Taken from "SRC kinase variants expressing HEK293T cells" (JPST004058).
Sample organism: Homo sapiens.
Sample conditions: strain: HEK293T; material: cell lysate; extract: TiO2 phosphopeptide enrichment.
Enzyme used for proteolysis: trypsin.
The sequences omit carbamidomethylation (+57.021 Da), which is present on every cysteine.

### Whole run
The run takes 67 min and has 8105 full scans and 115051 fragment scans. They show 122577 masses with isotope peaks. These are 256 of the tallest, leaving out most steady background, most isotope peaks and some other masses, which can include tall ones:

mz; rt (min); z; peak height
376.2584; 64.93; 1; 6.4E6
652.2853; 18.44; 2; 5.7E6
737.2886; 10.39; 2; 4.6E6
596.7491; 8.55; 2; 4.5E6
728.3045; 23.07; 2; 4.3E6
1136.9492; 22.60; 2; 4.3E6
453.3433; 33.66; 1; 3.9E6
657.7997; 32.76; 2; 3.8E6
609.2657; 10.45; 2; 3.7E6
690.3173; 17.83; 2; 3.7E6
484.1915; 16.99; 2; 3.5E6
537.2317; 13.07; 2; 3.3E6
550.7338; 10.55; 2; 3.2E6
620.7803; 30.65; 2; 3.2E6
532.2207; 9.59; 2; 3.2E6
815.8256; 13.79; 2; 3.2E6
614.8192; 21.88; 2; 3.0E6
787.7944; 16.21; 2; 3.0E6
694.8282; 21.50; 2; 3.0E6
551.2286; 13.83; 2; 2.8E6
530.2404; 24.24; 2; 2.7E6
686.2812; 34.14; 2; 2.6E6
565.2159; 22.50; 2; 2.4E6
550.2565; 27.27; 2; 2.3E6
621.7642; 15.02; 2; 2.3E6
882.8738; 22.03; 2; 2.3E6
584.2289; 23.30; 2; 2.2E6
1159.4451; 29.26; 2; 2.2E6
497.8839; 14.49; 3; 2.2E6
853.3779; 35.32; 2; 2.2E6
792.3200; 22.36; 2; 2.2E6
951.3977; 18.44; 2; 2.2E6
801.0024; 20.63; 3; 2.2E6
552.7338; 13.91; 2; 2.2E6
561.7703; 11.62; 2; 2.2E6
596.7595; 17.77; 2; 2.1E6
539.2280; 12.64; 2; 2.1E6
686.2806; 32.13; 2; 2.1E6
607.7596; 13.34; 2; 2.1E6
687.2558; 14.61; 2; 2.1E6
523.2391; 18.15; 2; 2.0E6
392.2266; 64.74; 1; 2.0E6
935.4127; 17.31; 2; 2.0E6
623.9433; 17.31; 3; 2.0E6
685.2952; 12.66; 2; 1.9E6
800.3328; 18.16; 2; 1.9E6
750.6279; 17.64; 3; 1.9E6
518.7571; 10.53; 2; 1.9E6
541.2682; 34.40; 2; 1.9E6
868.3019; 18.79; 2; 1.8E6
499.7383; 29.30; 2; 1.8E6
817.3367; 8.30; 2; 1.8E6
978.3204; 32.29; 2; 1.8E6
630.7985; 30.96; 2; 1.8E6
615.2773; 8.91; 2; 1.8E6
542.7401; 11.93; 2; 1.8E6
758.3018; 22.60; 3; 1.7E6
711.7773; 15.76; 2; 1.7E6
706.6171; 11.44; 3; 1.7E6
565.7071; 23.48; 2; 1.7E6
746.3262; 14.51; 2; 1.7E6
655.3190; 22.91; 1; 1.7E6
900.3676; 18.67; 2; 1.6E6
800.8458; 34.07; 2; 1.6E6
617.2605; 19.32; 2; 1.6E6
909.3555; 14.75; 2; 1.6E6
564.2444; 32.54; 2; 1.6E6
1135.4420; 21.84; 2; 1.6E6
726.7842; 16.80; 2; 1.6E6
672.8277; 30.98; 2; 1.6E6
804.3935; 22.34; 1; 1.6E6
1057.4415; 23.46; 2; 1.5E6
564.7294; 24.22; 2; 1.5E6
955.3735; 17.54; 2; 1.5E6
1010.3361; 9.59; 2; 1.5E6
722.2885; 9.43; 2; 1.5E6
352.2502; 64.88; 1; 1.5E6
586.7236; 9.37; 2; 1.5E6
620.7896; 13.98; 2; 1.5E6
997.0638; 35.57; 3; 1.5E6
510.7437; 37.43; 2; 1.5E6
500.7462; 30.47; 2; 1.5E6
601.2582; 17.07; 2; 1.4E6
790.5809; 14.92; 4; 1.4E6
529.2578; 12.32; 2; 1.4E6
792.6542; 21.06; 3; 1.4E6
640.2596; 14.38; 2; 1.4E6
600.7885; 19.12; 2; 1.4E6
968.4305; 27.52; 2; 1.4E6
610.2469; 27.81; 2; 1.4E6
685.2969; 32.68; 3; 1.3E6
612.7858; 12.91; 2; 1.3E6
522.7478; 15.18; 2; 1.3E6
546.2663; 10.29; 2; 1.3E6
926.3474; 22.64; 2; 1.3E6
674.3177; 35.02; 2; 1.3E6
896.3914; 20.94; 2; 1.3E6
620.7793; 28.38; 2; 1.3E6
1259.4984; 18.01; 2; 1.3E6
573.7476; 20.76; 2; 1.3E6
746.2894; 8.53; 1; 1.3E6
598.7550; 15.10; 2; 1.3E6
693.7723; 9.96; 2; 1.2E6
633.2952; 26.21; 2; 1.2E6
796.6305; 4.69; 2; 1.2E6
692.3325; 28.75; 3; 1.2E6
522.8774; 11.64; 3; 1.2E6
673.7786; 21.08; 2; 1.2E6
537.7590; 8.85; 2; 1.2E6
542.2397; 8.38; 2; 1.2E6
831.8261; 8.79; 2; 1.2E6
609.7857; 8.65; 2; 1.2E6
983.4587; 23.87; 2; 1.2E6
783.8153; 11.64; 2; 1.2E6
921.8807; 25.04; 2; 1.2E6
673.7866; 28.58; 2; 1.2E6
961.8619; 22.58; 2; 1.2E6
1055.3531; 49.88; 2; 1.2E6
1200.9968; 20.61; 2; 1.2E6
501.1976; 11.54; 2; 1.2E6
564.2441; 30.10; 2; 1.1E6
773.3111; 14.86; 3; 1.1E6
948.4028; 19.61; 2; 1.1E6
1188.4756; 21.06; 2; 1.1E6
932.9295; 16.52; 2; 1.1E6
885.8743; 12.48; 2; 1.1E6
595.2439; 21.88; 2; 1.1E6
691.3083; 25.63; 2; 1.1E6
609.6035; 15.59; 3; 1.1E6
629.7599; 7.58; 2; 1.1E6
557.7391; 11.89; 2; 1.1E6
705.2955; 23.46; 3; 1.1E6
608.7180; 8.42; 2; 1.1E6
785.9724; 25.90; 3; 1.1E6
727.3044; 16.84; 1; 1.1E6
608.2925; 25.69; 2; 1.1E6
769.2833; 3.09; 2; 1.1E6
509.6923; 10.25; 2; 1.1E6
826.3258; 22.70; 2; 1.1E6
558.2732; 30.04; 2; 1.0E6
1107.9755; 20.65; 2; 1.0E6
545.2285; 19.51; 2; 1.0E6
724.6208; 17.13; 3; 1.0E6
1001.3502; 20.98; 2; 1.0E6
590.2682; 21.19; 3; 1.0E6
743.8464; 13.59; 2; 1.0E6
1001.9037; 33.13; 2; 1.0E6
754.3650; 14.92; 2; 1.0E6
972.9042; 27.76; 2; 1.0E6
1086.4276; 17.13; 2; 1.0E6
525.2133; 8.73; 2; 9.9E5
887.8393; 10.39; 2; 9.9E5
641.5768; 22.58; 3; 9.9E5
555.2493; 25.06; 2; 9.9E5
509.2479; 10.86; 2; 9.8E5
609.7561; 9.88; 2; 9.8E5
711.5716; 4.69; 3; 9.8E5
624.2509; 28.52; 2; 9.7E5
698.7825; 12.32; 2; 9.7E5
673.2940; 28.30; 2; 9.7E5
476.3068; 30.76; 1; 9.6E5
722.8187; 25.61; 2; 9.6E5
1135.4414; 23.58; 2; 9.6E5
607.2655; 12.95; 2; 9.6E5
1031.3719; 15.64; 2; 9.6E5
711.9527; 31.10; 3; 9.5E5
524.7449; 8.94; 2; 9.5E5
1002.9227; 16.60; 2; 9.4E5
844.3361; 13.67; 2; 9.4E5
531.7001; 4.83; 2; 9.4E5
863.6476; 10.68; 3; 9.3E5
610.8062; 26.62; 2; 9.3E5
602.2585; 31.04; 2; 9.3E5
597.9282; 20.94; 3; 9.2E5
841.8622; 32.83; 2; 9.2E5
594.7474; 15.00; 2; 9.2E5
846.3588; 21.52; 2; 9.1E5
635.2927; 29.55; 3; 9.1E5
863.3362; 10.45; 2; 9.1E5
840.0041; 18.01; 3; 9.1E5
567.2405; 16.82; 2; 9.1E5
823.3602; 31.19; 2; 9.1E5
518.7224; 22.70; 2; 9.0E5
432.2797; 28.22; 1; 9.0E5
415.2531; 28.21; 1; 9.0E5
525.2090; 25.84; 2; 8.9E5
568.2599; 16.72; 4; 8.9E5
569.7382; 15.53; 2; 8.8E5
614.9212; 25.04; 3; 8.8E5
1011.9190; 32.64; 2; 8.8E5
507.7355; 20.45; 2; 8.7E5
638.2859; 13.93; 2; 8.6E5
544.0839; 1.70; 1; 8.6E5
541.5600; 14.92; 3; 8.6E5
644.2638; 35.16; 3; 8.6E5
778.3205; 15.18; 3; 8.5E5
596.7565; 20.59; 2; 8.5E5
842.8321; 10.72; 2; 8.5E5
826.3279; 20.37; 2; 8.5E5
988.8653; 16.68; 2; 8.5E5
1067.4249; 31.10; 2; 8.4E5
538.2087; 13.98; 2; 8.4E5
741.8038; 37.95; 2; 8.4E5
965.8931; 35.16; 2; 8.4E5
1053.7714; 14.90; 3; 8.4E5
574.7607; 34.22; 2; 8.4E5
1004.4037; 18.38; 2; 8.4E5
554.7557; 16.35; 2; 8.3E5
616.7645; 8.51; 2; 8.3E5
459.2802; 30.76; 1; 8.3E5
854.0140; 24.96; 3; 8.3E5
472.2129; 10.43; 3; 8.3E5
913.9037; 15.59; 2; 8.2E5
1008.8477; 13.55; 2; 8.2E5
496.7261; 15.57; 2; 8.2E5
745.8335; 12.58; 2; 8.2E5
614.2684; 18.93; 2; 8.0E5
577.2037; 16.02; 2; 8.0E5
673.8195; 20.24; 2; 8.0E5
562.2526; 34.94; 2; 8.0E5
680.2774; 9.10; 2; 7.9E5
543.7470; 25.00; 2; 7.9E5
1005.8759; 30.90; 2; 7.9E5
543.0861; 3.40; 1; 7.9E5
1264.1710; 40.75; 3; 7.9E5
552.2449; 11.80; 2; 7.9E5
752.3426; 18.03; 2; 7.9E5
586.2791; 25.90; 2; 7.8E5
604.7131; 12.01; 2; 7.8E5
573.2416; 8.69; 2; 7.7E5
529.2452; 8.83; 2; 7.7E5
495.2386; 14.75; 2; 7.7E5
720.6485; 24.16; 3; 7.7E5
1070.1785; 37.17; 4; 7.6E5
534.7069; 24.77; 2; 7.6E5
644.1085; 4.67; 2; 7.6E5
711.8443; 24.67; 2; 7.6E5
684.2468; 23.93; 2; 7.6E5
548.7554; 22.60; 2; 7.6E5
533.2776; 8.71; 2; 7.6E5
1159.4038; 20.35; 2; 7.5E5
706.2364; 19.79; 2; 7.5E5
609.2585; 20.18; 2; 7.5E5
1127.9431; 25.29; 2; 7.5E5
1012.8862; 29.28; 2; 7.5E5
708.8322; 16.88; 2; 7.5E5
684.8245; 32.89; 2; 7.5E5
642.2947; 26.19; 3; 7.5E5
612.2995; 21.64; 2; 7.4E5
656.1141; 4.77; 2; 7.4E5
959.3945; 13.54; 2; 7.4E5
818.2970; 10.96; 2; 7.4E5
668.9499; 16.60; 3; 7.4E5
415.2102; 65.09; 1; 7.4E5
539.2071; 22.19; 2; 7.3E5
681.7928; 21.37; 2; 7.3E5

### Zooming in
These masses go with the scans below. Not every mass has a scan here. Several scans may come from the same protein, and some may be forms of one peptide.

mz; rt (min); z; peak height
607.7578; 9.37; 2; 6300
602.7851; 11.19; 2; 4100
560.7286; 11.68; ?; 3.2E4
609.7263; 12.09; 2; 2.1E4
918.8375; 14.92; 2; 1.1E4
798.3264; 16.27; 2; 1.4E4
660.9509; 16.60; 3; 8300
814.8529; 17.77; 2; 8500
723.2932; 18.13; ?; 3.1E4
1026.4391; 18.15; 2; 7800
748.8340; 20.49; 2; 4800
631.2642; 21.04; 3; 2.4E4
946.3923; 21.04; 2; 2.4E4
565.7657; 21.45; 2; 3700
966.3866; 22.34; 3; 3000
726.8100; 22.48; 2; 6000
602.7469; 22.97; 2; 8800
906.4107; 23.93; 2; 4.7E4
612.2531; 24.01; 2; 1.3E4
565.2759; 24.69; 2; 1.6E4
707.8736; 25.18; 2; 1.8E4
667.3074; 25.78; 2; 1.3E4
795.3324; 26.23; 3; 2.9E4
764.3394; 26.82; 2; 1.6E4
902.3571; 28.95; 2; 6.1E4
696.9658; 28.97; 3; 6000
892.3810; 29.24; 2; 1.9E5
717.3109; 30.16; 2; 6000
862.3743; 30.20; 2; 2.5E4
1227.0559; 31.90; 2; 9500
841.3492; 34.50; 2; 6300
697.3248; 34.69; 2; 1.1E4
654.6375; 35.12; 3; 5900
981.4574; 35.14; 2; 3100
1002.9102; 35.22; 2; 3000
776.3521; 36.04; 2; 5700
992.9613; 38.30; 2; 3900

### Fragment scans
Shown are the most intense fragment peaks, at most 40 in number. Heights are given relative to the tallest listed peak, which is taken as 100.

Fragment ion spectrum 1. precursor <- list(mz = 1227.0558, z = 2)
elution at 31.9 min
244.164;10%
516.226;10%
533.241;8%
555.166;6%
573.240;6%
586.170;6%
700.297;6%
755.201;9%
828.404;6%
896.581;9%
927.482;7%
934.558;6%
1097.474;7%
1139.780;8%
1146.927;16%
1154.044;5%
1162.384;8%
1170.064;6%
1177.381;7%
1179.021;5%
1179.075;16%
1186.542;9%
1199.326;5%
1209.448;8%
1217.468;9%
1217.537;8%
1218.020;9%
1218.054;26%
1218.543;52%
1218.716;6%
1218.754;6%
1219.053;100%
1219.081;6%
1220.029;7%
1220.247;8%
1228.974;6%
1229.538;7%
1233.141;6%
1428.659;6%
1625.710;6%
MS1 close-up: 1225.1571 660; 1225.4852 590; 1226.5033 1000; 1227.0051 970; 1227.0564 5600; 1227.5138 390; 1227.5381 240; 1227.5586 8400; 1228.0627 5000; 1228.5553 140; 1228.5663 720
Peak identities:
1219.053 p-NH3^2+i
1218.543 p-NH3^2
1218.054 p-H2O^2
244.164 y2
927.482 b8
1428.659 y16-H3PO4
828.404 b7
1625.710 y17
1154.044 y23-H2O^2
Interpretation: QKEDVEVVGGSDGEGAIGLSS[Phospho]DPK
How sure: 30%
Other contenders: QKEDVEVVGGSDGEGAIGLS[Phospho]SDPK 20%; QKEDVEVVGGS[Phospho]DGEGAIGLSSDPK 10%
Too few site-determining ions to place the modification firmly.

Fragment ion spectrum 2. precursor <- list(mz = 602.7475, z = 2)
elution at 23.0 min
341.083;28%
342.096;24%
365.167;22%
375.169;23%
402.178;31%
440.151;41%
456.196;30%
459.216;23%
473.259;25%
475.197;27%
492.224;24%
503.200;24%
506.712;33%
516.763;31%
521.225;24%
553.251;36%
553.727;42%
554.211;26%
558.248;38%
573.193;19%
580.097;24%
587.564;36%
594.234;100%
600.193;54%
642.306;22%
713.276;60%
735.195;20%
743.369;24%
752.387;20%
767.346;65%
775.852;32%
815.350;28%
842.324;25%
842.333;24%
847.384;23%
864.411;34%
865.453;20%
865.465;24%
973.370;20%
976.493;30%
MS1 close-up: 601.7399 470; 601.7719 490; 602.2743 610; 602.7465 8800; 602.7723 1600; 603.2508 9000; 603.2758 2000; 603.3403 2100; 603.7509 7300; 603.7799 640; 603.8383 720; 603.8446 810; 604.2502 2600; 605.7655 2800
Peak identities:
594.234 p-NH3^2
713.276 b5
600.193 b4
864.411 y7
475.197 y4-NH3
492.224 y4
847.384 y7-NH3
Interpretation: PY[Phospho]VCIQCGK
How sure: 98%

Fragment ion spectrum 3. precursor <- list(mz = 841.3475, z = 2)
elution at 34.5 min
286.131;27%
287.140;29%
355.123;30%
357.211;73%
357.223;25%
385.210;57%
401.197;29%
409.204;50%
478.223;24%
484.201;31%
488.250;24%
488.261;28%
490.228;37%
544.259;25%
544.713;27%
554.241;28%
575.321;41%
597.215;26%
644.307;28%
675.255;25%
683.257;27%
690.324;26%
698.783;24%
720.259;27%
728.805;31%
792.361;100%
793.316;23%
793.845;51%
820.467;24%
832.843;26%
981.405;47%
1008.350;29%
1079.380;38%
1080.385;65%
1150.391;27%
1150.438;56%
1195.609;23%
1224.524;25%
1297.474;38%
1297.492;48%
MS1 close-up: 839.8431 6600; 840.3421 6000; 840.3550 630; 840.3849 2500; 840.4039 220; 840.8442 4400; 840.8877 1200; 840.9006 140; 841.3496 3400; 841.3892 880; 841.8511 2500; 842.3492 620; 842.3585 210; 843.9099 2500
Peak identities:
792.361 p-H3PO4^2
357.211 a4
385.210 b4
1150.438 y10
409.204 y3
1297.492 y11
981.405 y9-H3PO4
1079.380 y9
1008.350 y8
720.259 y6
832.843 p-NH3^2
698.783 y12^2
478.223 y4-H3PO4
Interpretation: IDGVFAACQSGS[Phospho]FDK
How sure: 60%
Other contenders: IDGVFAACQS[Phospho]GSFDK 40%
Too few site-determining ions to place the modification firmly.

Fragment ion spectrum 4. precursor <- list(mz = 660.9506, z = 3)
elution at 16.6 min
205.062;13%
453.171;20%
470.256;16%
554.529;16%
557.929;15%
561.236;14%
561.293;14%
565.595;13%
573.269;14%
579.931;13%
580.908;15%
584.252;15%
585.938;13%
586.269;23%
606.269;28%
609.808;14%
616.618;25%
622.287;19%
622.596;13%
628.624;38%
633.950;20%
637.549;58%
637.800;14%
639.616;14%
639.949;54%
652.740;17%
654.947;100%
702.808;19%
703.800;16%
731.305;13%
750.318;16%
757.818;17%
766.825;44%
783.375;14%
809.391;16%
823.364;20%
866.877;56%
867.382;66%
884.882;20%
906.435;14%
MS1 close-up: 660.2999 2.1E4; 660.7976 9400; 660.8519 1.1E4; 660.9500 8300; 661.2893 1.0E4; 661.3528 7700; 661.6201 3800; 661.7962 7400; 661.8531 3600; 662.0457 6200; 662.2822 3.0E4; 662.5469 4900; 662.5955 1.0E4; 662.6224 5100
Peak identities:
654.947 p-H2O^3
867.382 y15^2+i
866.877 y15^2
766.825 y13^2
823.364 y14^2
757.818 y13-H2O^2
561.293 y5
639.616 p-CH4SO^3
Interpretation: M[Oxidation]TSLETKTSDT[Phospho]ETEPSK
How sure: 40%
Other contenders: M[Oxidation]TSLETKTS[Phospho]DTETEPSK 25%; M[Oxidation]TSLETKTSDTETEPS[Phospho]K 10%; M[Oxidation]TSLETKT[Phospho]SDTETEPSK 5%
Too few site-determining ions to place the modification firmly.

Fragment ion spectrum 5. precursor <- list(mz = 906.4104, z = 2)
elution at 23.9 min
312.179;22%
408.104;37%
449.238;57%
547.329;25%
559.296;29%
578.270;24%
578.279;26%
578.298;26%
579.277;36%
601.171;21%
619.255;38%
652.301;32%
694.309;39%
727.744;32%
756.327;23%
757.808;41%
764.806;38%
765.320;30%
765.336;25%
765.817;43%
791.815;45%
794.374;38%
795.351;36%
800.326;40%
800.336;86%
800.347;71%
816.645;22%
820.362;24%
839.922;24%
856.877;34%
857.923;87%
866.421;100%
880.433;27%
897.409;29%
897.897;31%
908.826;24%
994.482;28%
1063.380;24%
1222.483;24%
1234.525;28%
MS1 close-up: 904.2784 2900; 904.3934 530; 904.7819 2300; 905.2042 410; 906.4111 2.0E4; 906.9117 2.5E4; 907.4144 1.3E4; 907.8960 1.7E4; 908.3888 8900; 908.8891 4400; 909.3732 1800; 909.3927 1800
Peak identities:
800.336 y12^2
449.238 y3
791.815 y12-NH3^2
619.255 y9^2
856.877 y13^2
897.897 p-NH3^2
897.409 p-H2O^2
994.482 y8
578.279 y4
312.179 y2
Interpretation: VLAQYY[Phospho]TVTDEHHR
How sure: 65%
Other contenders: VLAQY[Phospho]YTVTDEHHR 25%
Too few site-determining ions to place the modification firmly.

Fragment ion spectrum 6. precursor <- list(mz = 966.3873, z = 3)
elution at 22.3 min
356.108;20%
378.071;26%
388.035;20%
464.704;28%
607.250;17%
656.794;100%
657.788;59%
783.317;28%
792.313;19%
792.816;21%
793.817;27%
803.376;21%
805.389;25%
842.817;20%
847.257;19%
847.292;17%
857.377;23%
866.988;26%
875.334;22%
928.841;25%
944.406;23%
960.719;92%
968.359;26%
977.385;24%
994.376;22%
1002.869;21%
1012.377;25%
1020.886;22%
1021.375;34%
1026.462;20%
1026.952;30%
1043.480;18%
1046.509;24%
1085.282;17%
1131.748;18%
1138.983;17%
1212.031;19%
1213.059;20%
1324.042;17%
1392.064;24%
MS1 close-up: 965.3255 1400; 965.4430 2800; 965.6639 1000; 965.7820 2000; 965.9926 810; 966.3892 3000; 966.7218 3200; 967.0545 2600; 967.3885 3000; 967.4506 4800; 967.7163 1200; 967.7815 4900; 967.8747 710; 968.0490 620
Peak identities:
960.719 p-NH3^3
968.359 b16-H2O^2
1012.377 b17-NH3^2
977.385 b16^2
857.377 y8
944.406 y9
1020.886 b17^2
1026.462 y19^2
1212.031 y22^2
1043.480 y10
607.250 PENHE internal
Interpretation: Y[Phospho]CADQQPENHEVDTSVSGAGCTTYK
How sure: 50%
Other contenders: YCADQQPENHEVDTS[Phospho]VSGAGCTTYK 10%
Too few site-determining ions to place the modification firmly.

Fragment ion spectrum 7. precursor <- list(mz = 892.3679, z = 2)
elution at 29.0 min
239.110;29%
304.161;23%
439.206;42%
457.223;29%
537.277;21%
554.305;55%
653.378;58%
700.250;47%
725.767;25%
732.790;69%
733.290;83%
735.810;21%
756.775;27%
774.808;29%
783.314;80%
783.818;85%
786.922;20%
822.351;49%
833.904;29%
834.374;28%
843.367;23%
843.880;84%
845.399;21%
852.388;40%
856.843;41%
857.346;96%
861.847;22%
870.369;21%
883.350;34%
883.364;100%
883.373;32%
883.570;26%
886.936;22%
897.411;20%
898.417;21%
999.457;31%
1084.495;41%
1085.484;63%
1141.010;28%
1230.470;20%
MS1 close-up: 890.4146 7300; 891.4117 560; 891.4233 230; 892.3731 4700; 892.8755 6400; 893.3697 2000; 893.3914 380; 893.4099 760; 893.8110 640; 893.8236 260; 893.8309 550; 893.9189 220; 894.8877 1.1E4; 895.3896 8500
Peak identities:
883.364 p-H2O^2
783.818 y11^2+i
733.290 y10^2+i
783.314 y11^2
732.790 y10^2
653.378 y5
554.305 y4
700.250 b5
439.206 b4-H2O
856.843 y12^2
1084.495 y8
457.223 b4
774.808 y11-NH3^2
843.367 p-H3PO4^2
304.161 y2
537.277 y4-NH3
Interpretation: AFTHY[Phospho]STY[Phospho]VLHER
How sure: 95%

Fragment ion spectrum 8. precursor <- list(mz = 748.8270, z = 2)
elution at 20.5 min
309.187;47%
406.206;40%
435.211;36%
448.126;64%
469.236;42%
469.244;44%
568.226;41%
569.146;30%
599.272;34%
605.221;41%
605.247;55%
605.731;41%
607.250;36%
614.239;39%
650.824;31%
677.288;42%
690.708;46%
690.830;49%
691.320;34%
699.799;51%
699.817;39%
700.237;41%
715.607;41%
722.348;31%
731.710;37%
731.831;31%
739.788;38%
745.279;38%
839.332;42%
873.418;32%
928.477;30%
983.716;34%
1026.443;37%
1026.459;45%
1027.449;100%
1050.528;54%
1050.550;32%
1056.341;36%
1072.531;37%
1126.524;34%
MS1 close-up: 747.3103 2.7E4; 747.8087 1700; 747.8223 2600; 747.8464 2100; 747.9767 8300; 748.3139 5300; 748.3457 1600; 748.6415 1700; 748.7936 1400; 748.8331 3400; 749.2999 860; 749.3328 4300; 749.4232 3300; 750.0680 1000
Peak identities: none made
Interpretation: not identified

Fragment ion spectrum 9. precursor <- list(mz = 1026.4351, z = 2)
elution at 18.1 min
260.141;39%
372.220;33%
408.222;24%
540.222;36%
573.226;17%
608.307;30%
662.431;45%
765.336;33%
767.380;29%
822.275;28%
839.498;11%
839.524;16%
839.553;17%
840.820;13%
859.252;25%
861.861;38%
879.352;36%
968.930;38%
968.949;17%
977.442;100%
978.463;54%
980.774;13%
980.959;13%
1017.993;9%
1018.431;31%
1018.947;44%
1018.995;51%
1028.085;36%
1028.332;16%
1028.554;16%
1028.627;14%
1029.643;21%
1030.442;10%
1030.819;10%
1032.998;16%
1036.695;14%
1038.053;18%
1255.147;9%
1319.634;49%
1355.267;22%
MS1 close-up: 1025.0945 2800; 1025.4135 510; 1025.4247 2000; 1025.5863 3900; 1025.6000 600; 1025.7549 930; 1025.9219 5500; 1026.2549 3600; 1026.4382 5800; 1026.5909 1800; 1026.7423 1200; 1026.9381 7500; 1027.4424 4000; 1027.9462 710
Peak identities:
977.442 p-H3PO4^2
260.141 b2
765.336 b6
372.220 y3
840.820 b13^2
Interpretation: MKT[Phospho]PVQYSQQQNS[Phospho]PQK
How sure: 25%
Other contenders: MKT[Phospho]PVQY[Phospho]SQQQNSPQK 20%; MKT[Phospho]PVQYS[Phospho]QQQNSPQK 15%
Too few site-determining ions to place the modification firmly.

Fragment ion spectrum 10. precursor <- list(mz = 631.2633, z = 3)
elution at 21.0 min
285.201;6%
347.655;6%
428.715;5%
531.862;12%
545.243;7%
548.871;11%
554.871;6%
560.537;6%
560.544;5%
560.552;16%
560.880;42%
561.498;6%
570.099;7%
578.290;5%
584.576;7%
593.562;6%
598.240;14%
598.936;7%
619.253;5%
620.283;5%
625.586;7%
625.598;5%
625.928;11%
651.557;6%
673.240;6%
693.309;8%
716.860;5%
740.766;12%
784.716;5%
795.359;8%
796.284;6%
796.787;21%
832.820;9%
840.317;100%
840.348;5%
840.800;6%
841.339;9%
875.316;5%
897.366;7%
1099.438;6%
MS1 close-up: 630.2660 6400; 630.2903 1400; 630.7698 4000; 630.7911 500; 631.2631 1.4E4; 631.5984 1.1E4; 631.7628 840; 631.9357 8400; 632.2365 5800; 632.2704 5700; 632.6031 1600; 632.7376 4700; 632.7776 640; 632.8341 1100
Peak identities:
840.317 y12^2
598.240 y13^3
740.766 y10^2
693.309 y5
625.586 p-NH3^3
796.284 y11-NH3^2
560.544 y12^3
619.253 y9^2
578.290 y4
Interpretation: VLAQY[Phospho]Y[Phospho]TVTDEHHR
How sure: 85%

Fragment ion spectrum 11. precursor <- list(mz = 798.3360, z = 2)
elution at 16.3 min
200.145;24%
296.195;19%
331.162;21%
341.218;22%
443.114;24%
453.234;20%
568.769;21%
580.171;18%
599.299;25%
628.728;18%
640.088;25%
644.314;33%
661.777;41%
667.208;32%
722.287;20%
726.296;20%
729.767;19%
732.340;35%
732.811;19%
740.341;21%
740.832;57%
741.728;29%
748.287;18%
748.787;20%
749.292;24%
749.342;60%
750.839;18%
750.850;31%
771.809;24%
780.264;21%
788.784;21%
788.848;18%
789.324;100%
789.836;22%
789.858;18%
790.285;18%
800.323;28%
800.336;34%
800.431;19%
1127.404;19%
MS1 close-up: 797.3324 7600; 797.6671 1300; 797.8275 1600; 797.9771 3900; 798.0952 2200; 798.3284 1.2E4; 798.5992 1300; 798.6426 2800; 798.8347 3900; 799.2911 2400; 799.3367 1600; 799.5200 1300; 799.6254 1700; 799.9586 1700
Peak identities:
789.324 p-H2O^2
749.342 p-H3PO4^2
667.208 y5
599.299 b5
443.114 y3
341.218 b3
331.162 QTT internal
453.234 b4-NH3
580.171 y4
Interpretation: QVIEEQTTSHES[Phospho]Q
How sure: 85%

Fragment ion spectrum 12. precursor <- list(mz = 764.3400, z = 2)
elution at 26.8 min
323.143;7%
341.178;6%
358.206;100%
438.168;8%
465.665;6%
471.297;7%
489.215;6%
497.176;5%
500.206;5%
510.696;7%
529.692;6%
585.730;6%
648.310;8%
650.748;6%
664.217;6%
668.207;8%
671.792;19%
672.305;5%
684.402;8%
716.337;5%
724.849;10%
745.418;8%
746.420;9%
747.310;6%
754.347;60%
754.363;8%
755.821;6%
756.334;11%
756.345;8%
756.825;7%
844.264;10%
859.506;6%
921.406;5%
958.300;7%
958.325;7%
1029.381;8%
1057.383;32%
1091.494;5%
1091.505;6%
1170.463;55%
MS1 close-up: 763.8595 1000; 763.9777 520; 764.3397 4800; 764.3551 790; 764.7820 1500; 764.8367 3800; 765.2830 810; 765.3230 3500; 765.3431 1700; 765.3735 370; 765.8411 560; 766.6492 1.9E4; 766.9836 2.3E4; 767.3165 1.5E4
Peak identities:
358.206 y3
1170.463 b10
1057.383 b9
671.792 y10^2
844.264 b7
684.402 y6
1029.381 a9
438.168 b5
958.300 b8
471.297 y4
323.143 b4
755.821 p-NH3^2
585.730 b10^2
341.178 y3-NH3
Interpretation: GGAHDY[Phospho]YNVLPNK
How sure: 55%
Other contenders: GGAHDYY[Phospho]NVLPNK 45%
Too few site-determining ions to place the modification firmly.

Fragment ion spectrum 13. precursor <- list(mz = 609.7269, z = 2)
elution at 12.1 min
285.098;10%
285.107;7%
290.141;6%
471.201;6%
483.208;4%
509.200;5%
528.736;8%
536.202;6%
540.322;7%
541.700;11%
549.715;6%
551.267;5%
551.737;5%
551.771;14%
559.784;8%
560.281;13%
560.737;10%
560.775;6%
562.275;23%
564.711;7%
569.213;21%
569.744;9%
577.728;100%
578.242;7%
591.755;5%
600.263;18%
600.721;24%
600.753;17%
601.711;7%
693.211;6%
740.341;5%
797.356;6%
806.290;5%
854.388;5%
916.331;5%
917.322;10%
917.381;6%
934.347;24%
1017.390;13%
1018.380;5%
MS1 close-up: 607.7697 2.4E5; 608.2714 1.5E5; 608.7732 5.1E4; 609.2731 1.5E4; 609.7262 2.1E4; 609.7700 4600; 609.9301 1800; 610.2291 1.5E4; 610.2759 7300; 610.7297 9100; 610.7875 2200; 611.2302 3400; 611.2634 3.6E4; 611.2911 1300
Peak identities:
577.728 p-CH4SO^2
934.347 y6
600.721 p-H2O^2
1017.390 y7-CH4SO
285.098 b2
917.322 y6-NH3
560.737 p-H3PO4^2
290.141 y2
693.211 y4
916.331 y6-H2O
806.290 y5
Interpretation: HM[Oxidation]QLY[Phospho]CDR
How sure: 99%

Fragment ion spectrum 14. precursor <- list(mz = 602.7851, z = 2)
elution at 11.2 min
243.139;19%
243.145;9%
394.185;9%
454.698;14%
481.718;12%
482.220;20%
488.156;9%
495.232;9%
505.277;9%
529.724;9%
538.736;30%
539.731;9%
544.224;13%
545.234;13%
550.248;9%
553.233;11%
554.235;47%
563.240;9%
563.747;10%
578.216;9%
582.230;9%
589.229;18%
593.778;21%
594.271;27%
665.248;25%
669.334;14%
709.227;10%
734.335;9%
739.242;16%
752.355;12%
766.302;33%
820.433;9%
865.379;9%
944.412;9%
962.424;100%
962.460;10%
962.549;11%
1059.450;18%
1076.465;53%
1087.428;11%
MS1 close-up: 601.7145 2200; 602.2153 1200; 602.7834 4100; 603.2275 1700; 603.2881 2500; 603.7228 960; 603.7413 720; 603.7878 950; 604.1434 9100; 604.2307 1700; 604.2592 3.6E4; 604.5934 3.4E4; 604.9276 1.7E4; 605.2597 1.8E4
Peak identities:
962.424 y8
1076.465 y9
766.302 y6
538.736 y9^2
594.271 p-NH3^2
665.248 y5
593.778 p-H2O^2
1059.450 y9-NH3
481.718 y8^2
865.379 y7
944.412 y8-H2O
243.145 b2
578.216 y4
529.724 b9^2
Interpretation: KNPVTSTY[Phospho]SK
How sure: 99%

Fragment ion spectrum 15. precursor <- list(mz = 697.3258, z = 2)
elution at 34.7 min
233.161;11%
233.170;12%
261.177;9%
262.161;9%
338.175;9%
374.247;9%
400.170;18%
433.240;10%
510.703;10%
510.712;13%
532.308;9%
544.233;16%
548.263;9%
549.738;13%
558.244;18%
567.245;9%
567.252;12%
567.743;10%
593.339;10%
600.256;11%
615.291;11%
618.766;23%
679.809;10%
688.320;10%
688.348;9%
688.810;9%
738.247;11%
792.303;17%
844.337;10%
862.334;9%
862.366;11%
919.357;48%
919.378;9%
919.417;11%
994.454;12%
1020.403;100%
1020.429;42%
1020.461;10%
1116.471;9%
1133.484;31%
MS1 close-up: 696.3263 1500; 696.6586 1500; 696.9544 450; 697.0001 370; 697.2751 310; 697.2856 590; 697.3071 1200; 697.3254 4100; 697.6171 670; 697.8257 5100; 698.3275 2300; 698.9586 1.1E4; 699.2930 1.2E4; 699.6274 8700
Peak identities:
1020.403 y9
919.357 y8
1133.484 y10
558.244 y10-H2O^2
233.161 a2
510.703 y9^2
844.337 y7-H2O
567.743 y10^2+i
433.240 y4
688.320 p-H2O^2
688.810 p-NH3^2
374.247 b3
548.263 y5
532.308 b5
567.245 y10^2
1116.471 y10-NH3
862.334 y7
Interpretation: FLLTGAY[Phospho]DNTAK
How sure: 99%

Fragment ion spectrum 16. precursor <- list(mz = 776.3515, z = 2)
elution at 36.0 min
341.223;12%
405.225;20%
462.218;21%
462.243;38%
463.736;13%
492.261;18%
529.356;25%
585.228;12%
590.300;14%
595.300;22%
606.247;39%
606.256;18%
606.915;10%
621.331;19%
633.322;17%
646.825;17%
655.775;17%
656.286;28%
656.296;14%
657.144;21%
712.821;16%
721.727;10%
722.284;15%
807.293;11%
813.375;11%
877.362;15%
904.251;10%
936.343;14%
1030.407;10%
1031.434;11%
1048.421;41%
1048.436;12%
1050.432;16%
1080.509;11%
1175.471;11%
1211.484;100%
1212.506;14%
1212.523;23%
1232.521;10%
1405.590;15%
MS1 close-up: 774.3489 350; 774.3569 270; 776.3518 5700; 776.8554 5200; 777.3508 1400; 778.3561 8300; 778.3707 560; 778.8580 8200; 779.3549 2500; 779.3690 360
Peak identities:
1211.484 y9
1048.421 y8
606.247 y9^2
462.218 y4
633.322 b6
655.775 y10^2
1405.590 b12
1030.407 y8-H2O
Interpretation: AGLVYEY[Phospho]TLGEEK
How sure: 98%

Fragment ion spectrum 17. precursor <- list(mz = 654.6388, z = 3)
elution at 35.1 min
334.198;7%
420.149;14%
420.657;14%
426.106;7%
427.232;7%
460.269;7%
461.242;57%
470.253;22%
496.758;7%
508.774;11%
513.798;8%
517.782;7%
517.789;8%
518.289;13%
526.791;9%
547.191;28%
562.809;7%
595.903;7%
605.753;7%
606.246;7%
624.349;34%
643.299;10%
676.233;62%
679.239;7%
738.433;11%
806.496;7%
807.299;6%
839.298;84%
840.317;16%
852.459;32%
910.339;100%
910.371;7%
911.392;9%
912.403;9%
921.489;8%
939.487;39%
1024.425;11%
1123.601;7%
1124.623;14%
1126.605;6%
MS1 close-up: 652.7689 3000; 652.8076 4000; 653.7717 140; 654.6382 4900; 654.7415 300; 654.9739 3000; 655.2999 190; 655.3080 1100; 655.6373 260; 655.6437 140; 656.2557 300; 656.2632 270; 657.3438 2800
Peak identities:
910.339 y6
839.298 y5
676.233 y4
461.242 b9-H2O^2
939.487 b9
624.349 b6
852.459 b8
547.191 y3
470.253 b9^2
420.149 y5^2
526.791 b10^2
921.489 b9-H2O
517.782 b10-H2O^2
1123.601 b11
Interpretation: ALRDPALDSLAYEY[Phospho]ER
How sure: 90%

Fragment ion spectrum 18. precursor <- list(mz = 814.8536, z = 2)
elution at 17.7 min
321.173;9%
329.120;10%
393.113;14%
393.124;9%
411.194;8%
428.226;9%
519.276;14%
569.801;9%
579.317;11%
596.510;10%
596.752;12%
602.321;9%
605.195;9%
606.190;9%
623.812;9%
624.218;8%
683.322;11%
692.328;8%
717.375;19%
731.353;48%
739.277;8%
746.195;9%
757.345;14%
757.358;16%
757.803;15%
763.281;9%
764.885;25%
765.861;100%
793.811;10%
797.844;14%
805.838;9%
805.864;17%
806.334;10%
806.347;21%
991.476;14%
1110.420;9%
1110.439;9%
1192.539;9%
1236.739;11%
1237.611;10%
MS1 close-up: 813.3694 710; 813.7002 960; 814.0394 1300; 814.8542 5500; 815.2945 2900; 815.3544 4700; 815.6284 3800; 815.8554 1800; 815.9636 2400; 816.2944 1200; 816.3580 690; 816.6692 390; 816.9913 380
Peak identities:
765.861 p-H3PO4^2
731.353 y13^2
393.113 b3
519.276 y5
806.334 p-NH3^2
321.173 y3
1110.420 b9
569.801 y11-H3PO4^2
602.321 y6-H3PO4
605.195 b5
805.838 p-H2O^2
Interpretation: S[Phospho]PQPDPVKT[Phospho]PTSSK
How sure: 90%

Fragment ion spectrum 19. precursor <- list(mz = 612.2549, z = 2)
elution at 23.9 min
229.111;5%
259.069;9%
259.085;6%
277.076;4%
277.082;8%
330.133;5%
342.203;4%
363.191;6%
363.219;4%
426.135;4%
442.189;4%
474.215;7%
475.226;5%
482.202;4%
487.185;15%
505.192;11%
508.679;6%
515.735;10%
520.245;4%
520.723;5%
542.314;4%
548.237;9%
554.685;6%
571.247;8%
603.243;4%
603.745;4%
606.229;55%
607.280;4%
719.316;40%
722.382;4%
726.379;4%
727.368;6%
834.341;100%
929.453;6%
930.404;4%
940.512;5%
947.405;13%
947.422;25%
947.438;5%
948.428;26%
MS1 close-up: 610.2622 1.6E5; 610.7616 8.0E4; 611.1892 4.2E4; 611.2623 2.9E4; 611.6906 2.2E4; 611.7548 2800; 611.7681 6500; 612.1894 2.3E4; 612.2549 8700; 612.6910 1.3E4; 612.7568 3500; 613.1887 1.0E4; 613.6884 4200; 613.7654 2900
Peak identities:
834.341 y6
606.229 y4
719.316 y5
948.428 y7+i
947.422 y7
487.185 b4-H2O
505.192 b4
277.082 b2
474.215 y7^2
363.191 y3
603.745 p-NH3^2
930.404 y7-NH3
342.203 IDI internal
603.243 p-H2O^2
Interpretation: EM[Oxidation]IDIY[Phospho]STR
How sure: 99%

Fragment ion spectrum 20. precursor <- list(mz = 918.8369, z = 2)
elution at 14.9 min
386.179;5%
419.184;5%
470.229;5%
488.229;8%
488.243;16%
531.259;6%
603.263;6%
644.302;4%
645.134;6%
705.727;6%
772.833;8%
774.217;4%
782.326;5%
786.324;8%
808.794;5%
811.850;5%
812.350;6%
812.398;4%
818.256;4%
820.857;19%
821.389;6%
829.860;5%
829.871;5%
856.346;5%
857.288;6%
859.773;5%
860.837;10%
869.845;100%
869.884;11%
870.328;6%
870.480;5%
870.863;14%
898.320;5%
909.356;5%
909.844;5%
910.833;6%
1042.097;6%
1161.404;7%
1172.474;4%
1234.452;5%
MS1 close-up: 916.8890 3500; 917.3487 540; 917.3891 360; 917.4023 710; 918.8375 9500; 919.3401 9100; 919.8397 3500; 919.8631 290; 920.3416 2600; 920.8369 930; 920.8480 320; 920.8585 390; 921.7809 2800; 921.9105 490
Peak identities: none made
Interpretation: not identified

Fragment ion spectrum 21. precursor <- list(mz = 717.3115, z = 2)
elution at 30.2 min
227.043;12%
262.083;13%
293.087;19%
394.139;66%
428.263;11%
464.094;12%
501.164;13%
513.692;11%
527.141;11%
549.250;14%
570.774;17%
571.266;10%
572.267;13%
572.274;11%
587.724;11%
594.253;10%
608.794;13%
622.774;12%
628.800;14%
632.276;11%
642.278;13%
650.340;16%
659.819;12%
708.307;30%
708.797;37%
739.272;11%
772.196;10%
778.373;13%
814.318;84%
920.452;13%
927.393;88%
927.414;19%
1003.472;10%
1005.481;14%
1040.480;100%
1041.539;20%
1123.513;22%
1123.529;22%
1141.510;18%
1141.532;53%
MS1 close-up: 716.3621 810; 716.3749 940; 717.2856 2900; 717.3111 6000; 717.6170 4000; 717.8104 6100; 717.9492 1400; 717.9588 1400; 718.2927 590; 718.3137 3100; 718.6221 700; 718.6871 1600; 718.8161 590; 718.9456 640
Peak identities:
1040.480 b8
927.393 b7
814.318 b6
394.139 y3
1141.532 b9
708.797 p-NH3^2
708.307 p-H2O^2
1123.513 b9-H2O
293.087 y2
642.278 b10-H2O^2
571.266 b9^2
Interpretation: RVEDAY[Phospho]ILTCN
How sure: 70%

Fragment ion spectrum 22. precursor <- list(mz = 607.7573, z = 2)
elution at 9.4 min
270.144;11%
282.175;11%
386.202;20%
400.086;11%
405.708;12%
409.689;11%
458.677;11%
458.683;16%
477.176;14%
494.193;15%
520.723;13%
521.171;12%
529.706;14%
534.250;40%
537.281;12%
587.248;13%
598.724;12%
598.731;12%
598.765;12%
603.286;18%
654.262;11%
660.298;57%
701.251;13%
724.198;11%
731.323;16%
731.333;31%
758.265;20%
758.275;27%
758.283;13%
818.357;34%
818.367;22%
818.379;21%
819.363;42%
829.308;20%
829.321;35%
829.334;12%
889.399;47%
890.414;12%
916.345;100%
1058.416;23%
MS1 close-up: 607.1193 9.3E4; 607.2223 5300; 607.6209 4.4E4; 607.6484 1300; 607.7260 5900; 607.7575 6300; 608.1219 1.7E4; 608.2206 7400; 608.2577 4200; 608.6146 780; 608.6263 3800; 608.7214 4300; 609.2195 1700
Peak identities:
916.345 y9
660.298 y7-H3PO4
889.399 y10-H3PO4
534.250 y5
731.333 y8-H3PO4
758.275 y7
1058.416 y11
818.367 y9-H3PO4
386.202 b5
829.308 y8
494.193 y10^2
529.706 y11^2
701.251 y6
409.689 y9-H3PO4^2
458.677 y9^2
Interpretation: GVAASAGS[Phospho]SGENK
How sure: 85%
Other contenders: GVAASAGSS[Phospho]GENK 10%
Too few site-determining ions to place the modification firmly.

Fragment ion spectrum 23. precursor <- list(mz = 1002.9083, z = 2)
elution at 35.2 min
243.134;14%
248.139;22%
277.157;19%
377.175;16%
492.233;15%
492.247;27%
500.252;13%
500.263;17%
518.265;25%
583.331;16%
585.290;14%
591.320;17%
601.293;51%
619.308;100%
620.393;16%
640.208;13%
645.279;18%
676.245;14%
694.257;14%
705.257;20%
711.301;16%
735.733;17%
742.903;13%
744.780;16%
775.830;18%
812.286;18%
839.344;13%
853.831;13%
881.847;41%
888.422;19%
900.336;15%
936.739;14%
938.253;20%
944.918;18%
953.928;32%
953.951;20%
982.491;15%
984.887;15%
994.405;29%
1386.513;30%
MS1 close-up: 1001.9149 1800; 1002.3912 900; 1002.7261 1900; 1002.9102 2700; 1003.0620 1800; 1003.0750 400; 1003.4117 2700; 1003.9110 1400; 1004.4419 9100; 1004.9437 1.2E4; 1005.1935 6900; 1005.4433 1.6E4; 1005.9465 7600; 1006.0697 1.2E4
Peak identities:
619.308 b5
601.293 b5-H2O
881.847 y15^2
953.928 p-H3PO4^2
1386.513 y12
994.405 p-NH3^2
518.265 b4
492.233 y4
243.134 b2
500.252 b4-H2O
839.344 y7
Interpretation: ELFQTPGPS[Phospho]EESMTDEK
How sure: 75%
Other contenders: ELFQTPGPSEES[Phospho]MTDEK 10%
Too few site-determining ions to place the modification firmly.

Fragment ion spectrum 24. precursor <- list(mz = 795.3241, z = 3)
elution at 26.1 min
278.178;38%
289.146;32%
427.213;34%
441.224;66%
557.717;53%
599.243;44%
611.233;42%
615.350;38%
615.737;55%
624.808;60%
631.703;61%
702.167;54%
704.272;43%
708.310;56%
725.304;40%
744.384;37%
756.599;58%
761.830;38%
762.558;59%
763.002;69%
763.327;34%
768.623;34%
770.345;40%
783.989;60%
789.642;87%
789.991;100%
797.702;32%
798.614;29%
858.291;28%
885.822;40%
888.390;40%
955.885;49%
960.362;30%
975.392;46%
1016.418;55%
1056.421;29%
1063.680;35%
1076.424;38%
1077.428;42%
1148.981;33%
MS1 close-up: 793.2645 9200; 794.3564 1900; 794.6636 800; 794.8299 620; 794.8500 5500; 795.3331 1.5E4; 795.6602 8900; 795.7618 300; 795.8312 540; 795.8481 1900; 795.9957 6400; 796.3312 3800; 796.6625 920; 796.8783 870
Peak identities:
789.642 p-NH3^3
441.224 y8^2
955.885 y14^2
770.345 y12^2
761.830 y12-NH3^2
1076.424 y16-NH3^2
615.350 y6
744.384 y7
1148.981 y17^2
1056.421 b8-H2O
Interpretation: SKEEY[Phospho]QQTWY[Phospho]HEGPNSLK
How sure: 85%

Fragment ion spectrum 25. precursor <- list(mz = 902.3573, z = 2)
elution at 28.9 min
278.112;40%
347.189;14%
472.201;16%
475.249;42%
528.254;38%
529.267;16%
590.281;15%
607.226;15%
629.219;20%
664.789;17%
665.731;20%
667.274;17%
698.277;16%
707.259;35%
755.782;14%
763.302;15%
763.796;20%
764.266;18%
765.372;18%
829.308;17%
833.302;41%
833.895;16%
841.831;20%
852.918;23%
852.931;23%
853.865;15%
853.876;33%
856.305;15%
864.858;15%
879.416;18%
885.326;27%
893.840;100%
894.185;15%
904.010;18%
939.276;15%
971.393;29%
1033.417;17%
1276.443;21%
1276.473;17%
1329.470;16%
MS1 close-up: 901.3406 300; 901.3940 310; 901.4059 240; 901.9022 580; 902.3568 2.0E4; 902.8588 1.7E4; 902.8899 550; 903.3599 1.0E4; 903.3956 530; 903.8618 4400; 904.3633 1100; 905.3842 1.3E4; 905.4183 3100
Peak identities:
893.840 p-NH3^2
475.249 y4
833.302 y6
278.112 b2
528.254 b4
707.259 y10^2
971.393 b7
1276.443 y9
763.796 y11^2
1033.417 y8
829.308 b12^2
1329.470 b9
590.281 y5
755.782 b11-H2O^2
347.189 y3
Interpretation: NYLHY[Phospho]SLY[Phospho]DQAEK
How sure: 99%

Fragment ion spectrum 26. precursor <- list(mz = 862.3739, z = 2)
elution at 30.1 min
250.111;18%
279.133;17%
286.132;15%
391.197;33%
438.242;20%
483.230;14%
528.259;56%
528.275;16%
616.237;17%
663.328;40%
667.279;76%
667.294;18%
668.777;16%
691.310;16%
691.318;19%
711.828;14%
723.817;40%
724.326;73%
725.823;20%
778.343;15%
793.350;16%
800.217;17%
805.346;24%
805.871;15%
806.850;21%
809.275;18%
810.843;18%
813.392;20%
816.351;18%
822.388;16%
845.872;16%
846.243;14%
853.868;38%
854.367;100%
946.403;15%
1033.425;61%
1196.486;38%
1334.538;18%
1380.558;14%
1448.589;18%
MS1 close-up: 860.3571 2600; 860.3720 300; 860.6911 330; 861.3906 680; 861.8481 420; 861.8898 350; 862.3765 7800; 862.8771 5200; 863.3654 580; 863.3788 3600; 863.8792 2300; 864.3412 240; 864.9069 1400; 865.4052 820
Relative to scan 25, the neutral mass is about 79.97 Da lighter. Shared peaks include scan 25's b4 and y8. Shifted by that mass, divided by the ion's charge: that scan's y9 to 1196.486, y10^2 to 667.279, y11^2 to 723.817.
Peak identities:
667.279 y10^2
1033.425 y8
528.259 b4
723.817 y11^2
663.328 a5
853.868 p-NH3^2
1196.486 y9
391.197 b3
805.346 y12^2
813.392 p-H3PO4^2
691.318 b5
1448.589 b11
616.237 b9-H2O^2
946.403 y7
778.343 b6
Interpretation: NYLHYSLY[Phospho]DQAEK
How sure: 99%

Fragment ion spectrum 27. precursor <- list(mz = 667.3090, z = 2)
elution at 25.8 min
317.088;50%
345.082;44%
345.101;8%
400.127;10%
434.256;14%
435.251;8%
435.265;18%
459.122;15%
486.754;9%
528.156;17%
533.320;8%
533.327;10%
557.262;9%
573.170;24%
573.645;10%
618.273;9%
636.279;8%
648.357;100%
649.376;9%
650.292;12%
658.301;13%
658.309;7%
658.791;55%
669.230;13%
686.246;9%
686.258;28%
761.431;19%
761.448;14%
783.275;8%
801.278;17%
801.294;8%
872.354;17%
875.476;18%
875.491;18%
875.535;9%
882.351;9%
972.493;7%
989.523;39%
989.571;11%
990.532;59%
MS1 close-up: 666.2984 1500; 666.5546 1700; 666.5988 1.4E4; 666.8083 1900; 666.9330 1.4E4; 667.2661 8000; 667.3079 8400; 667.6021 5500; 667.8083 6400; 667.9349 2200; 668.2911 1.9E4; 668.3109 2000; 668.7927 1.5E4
Peak identities:
648.357 y6
658.791 p-NH3^2
317.088 a2
345.082 b2
989.523 y9
686.258 b5
573.170 b4
875.476 y8
801.278 b6
459.122 b3
434.256 y4
761.448 y7
669.230 b5-NH3
658.301 p-H2O^2
533.327 y5
882.351 b7-H2O
486.754 y9-NH3^2
783.275 b6-H2O
972.493 y9-NH3
Interpretation: TY[Phospho]NNLDVSVTK
How sure: 99%

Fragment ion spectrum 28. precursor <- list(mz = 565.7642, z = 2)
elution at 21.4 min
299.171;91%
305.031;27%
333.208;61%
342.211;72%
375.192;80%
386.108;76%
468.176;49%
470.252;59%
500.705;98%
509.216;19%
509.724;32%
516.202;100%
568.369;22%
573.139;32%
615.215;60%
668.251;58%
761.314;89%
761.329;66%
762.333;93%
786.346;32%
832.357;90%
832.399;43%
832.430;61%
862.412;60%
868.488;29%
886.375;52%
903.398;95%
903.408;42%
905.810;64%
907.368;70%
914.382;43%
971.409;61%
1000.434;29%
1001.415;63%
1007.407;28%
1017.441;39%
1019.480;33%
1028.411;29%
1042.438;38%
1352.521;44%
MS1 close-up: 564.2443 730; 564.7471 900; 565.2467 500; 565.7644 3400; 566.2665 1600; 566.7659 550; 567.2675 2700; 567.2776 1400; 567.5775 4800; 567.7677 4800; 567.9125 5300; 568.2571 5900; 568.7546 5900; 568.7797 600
Peak identities:
500.705 y9-NH3^2
903.398 y8
299.171 b3
832.357 y7
761.329 y6
333.208 y3
886.375 y8-NH3
1017.441 y9
509.216 y9^2
Interpretation: INAANY[Phospho]ASVK
How sure: 99%

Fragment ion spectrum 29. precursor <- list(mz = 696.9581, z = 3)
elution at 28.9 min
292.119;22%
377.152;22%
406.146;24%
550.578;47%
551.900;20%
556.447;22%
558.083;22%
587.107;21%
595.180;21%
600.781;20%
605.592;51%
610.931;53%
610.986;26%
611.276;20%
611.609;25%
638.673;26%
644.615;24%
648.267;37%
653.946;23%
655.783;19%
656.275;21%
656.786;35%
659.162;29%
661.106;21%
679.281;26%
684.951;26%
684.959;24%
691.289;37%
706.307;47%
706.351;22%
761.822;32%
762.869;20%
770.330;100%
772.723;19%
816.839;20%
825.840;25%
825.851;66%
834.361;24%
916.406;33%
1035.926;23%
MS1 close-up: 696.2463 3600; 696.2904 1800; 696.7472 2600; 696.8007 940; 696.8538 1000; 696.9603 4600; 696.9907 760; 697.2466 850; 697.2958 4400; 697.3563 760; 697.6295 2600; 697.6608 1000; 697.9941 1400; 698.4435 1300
Peak identities:
770.330 y12^2
825.851 y13-NH3^2
610.931 y14^3
706.307 y11^2
691.289 p-NH3^3
761.822 y12-NH3^2
834.361 y13^2
653.946 y15^3
655.783 y10^2
Interpretation: EEYQQTWY[Phospho]HEGPNSLK
How sure: 90%

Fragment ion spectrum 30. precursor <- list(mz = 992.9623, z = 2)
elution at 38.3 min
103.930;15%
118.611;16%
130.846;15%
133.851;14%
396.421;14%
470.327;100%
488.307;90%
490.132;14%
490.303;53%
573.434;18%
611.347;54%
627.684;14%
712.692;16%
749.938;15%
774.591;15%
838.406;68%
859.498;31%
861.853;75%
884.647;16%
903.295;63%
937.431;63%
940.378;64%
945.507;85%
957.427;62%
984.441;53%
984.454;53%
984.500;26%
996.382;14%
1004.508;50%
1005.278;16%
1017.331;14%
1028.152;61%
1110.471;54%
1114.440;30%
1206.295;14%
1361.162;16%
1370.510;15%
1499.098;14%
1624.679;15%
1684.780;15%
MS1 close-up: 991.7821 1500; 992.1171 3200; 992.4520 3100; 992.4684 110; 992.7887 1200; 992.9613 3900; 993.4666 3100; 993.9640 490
Peak identities:
488.307 y4
1110.471 b9
984.454 p-NH3^2
1684.780 y13
Interpretation: DGKPVIEY[Phospho]QEEELLDK
How sure: 45%

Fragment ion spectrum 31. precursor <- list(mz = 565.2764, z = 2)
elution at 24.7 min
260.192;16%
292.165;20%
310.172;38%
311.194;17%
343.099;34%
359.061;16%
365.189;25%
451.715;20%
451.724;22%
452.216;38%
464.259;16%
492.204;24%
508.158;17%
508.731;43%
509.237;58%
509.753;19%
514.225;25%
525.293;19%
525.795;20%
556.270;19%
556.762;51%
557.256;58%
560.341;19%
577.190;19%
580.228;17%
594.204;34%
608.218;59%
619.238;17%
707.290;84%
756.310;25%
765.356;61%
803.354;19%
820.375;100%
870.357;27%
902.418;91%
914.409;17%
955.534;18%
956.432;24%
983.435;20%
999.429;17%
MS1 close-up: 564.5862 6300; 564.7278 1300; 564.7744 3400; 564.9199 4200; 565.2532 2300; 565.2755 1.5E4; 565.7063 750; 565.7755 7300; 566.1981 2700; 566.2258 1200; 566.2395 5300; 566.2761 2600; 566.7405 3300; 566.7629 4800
Peak identities:
820.375 b6
902.418 y6
707.290 b5
765.356 y5
608.218 b4
556.762 p-NH3^2
508.731 y7^2
310.172 y2
594.204 NHY[Phospho]V internal
365.189 b3
451.715 y6^2
983.435 b7
292.165 y2-H2O
556.270 p-H2O^2
803.354 b6-NH3
580.228 a4
999.429 y7-NH3
Interpretation: LNHY[Phospho]VLYK
How sure: 99%

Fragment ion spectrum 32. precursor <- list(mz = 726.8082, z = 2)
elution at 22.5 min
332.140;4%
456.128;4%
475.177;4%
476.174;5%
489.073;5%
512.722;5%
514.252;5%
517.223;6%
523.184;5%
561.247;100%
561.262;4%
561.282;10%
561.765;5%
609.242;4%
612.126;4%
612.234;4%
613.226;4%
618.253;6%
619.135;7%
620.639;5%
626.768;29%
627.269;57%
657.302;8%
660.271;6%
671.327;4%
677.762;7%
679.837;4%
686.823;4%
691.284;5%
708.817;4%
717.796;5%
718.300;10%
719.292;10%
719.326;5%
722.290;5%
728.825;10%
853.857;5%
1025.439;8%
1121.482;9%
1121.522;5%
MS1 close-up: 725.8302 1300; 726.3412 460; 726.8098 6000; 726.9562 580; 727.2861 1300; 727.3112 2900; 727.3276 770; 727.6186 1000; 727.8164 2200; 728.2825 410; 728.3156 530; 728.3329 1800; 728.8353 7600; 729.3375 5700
Peak identities:
561.247 y9^2
626.768 y10^2
718.300 p-NH3^2
1121.482 y9
618.253 y10-NH3^2
717.796 p-H2O^2
512.722 y8^2
691.284 y11^2
612.234 y4
475.177 y3
Interpretation: AEMPGNLQHY[Phospho]GR
How sure: 99%

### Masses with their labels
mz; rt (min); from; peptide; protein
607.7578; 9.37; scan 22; GVAASAGS[Phospho]SGENK (site uncertain); RFC4
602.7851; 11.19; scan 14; KNPVTSTY[Phospho]SK; PRKAA1
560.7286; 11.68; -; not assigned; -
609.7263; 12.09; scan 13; HM[Oxidation]QLY[Phospho]CDR; MCM5
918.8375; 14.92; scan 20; not assigned; -
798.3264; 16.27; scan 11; QVIEEQTTSHES[Phospho]Q; MAPKAPK5
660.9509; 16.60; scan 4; M[Oxidation]TSLETKTSDT[Phospho]ETEPSK (only a guess); MKI67, if the peptide is right
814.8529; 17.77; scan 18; S[Phospho]PQPDPVKT[Phospho]PTSSK; MKI67
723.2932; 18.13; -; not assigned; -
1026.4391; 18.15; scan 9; MKT[Phospho]PVQYSQQQNS[Phospho]PQK (only a guess); MKI67, if the peptide is right
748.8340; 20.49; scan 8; not assigned; -
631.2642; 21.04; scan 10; VLAQY[Phospho]Y[Phospho]TVTDEHHR; LYAR
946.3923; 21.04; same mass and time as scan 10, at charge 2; VLAQY[Phospho]Y[Phospho]TVTDEHHR; LYAR
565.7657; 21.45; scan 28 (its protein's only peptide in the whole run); INAANY[Phospho]ASVK; ABHD14B (rests on one peptide)
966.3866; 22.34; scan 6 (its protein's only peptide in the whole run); Y[Phospho]CADQQPENHEVDTSVSGAGCTTYK (only a guess); RIMOC1, if the peptide is right (rests on one peptide)
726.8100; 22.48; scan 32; AEMPGNLQHY[Phospho]GR; CCZ1
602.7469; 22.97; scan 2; PY[Phospho]VCIQCGK; ZNF460
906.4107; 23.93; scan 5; VLAQYY[Phospho]TVTDEHHR (site uncertain); LYAR
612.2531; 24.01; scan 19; EM[Oxidation]IDIY[Phospho]STR; PSMD3
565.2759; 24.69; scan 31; LNHY[Phospho]VLYK; PSMD3
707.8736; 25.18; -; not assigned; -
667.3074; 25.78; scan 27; TY[Phospho]NNLDVSVTK; PRKAG1
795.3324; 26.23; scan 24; SKEEY[Phospho]QQTWY[Phospho]HEGPNSLK; PRPF4
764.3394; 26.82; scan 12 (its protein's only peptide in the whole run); GGAHDY[Phospho]YNVLPNK (site uncertain); PM20D2 (rests on one peptide)
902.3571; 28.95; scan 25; NYLHY[Phospho]SLY[Phospho]DQAEK; PSMD3
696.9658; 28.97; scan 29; EEYQQTWY[Phospho]HEGPNSLK; PRPF4
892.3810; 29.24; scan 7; AFTHY[Phospho]STY[Phospho]VLHER; ZNF460
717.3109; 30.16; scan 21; RVEDAY[Phospho]ILTCN (uncertain); CCT6A, if the peptide is right
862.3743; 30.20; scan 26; NYLHYSLY[Phospho]DQAEK; PSMD3
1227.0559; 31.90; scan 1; QKEDVEVVGGSDGEGAIGLSS[Phospho]DPK (only a guess); CDC26, if the peptide is right
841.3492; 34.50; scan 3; IDGVFAACQSGS[Phospho]FDK (site uncertain); RFC4
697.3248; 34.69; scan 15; FLLTGAY[Phospho]DNTAK; PRPF4
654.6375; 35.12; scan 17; ALRDPALDSLAYEY[Phospho]ER; TRADD
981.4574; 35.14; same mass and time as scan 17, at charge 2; ALRDPALDSLAYEY[Phospho]ER; TRADD
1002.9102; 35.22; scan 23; ELFQTPGPS[Phospho]EESMTDEK (site uncertain); MKI67
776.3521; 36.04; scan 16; AGLVYEY[Phospho]TLGEEK; CCT6A (or a close relative)
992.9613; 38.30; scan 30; DGKPVIEY[Phospho]QEEELLDK (only a guess); CCZ1, if the peptide is right

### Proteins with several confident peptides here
- Scans 2 and 7: 2 peptides of Zinc finger protein 460 (ZNF460, Q14592). These scans cover residues 372-384 and 447-455 of its 562 residues.
- Scans 3 and 22: 2 peptides of Replication factor C subunit 4 (RFC4, P35249). These scans cover residues 21-33 and 274-288 of its 363 residues.
- Scans 15, 24 and 29: 3 peptides of U4/U6 small nuclear ribonucleoprotein Prp4 (PRPF4, O43172). These scans cover residues 158-175 and 464-475 of its 522 residues.
- Scans 18 and 23: 2 peptides of Proliferation marker protein Ki-67 (MKI67, P46013). These scans cover residues 1107-1123 and 1983-1996 of its 3256 residues. Scans 4 and 9 may belong here too.
- Scans 19, 25, 26 and 31: 3 peptides of 26S proteasome non-ATPase regulatory subunit 3 (PSMD3, O43242). These scans cover residues 108-115, 257-269 and 462-470 of its 534 residues.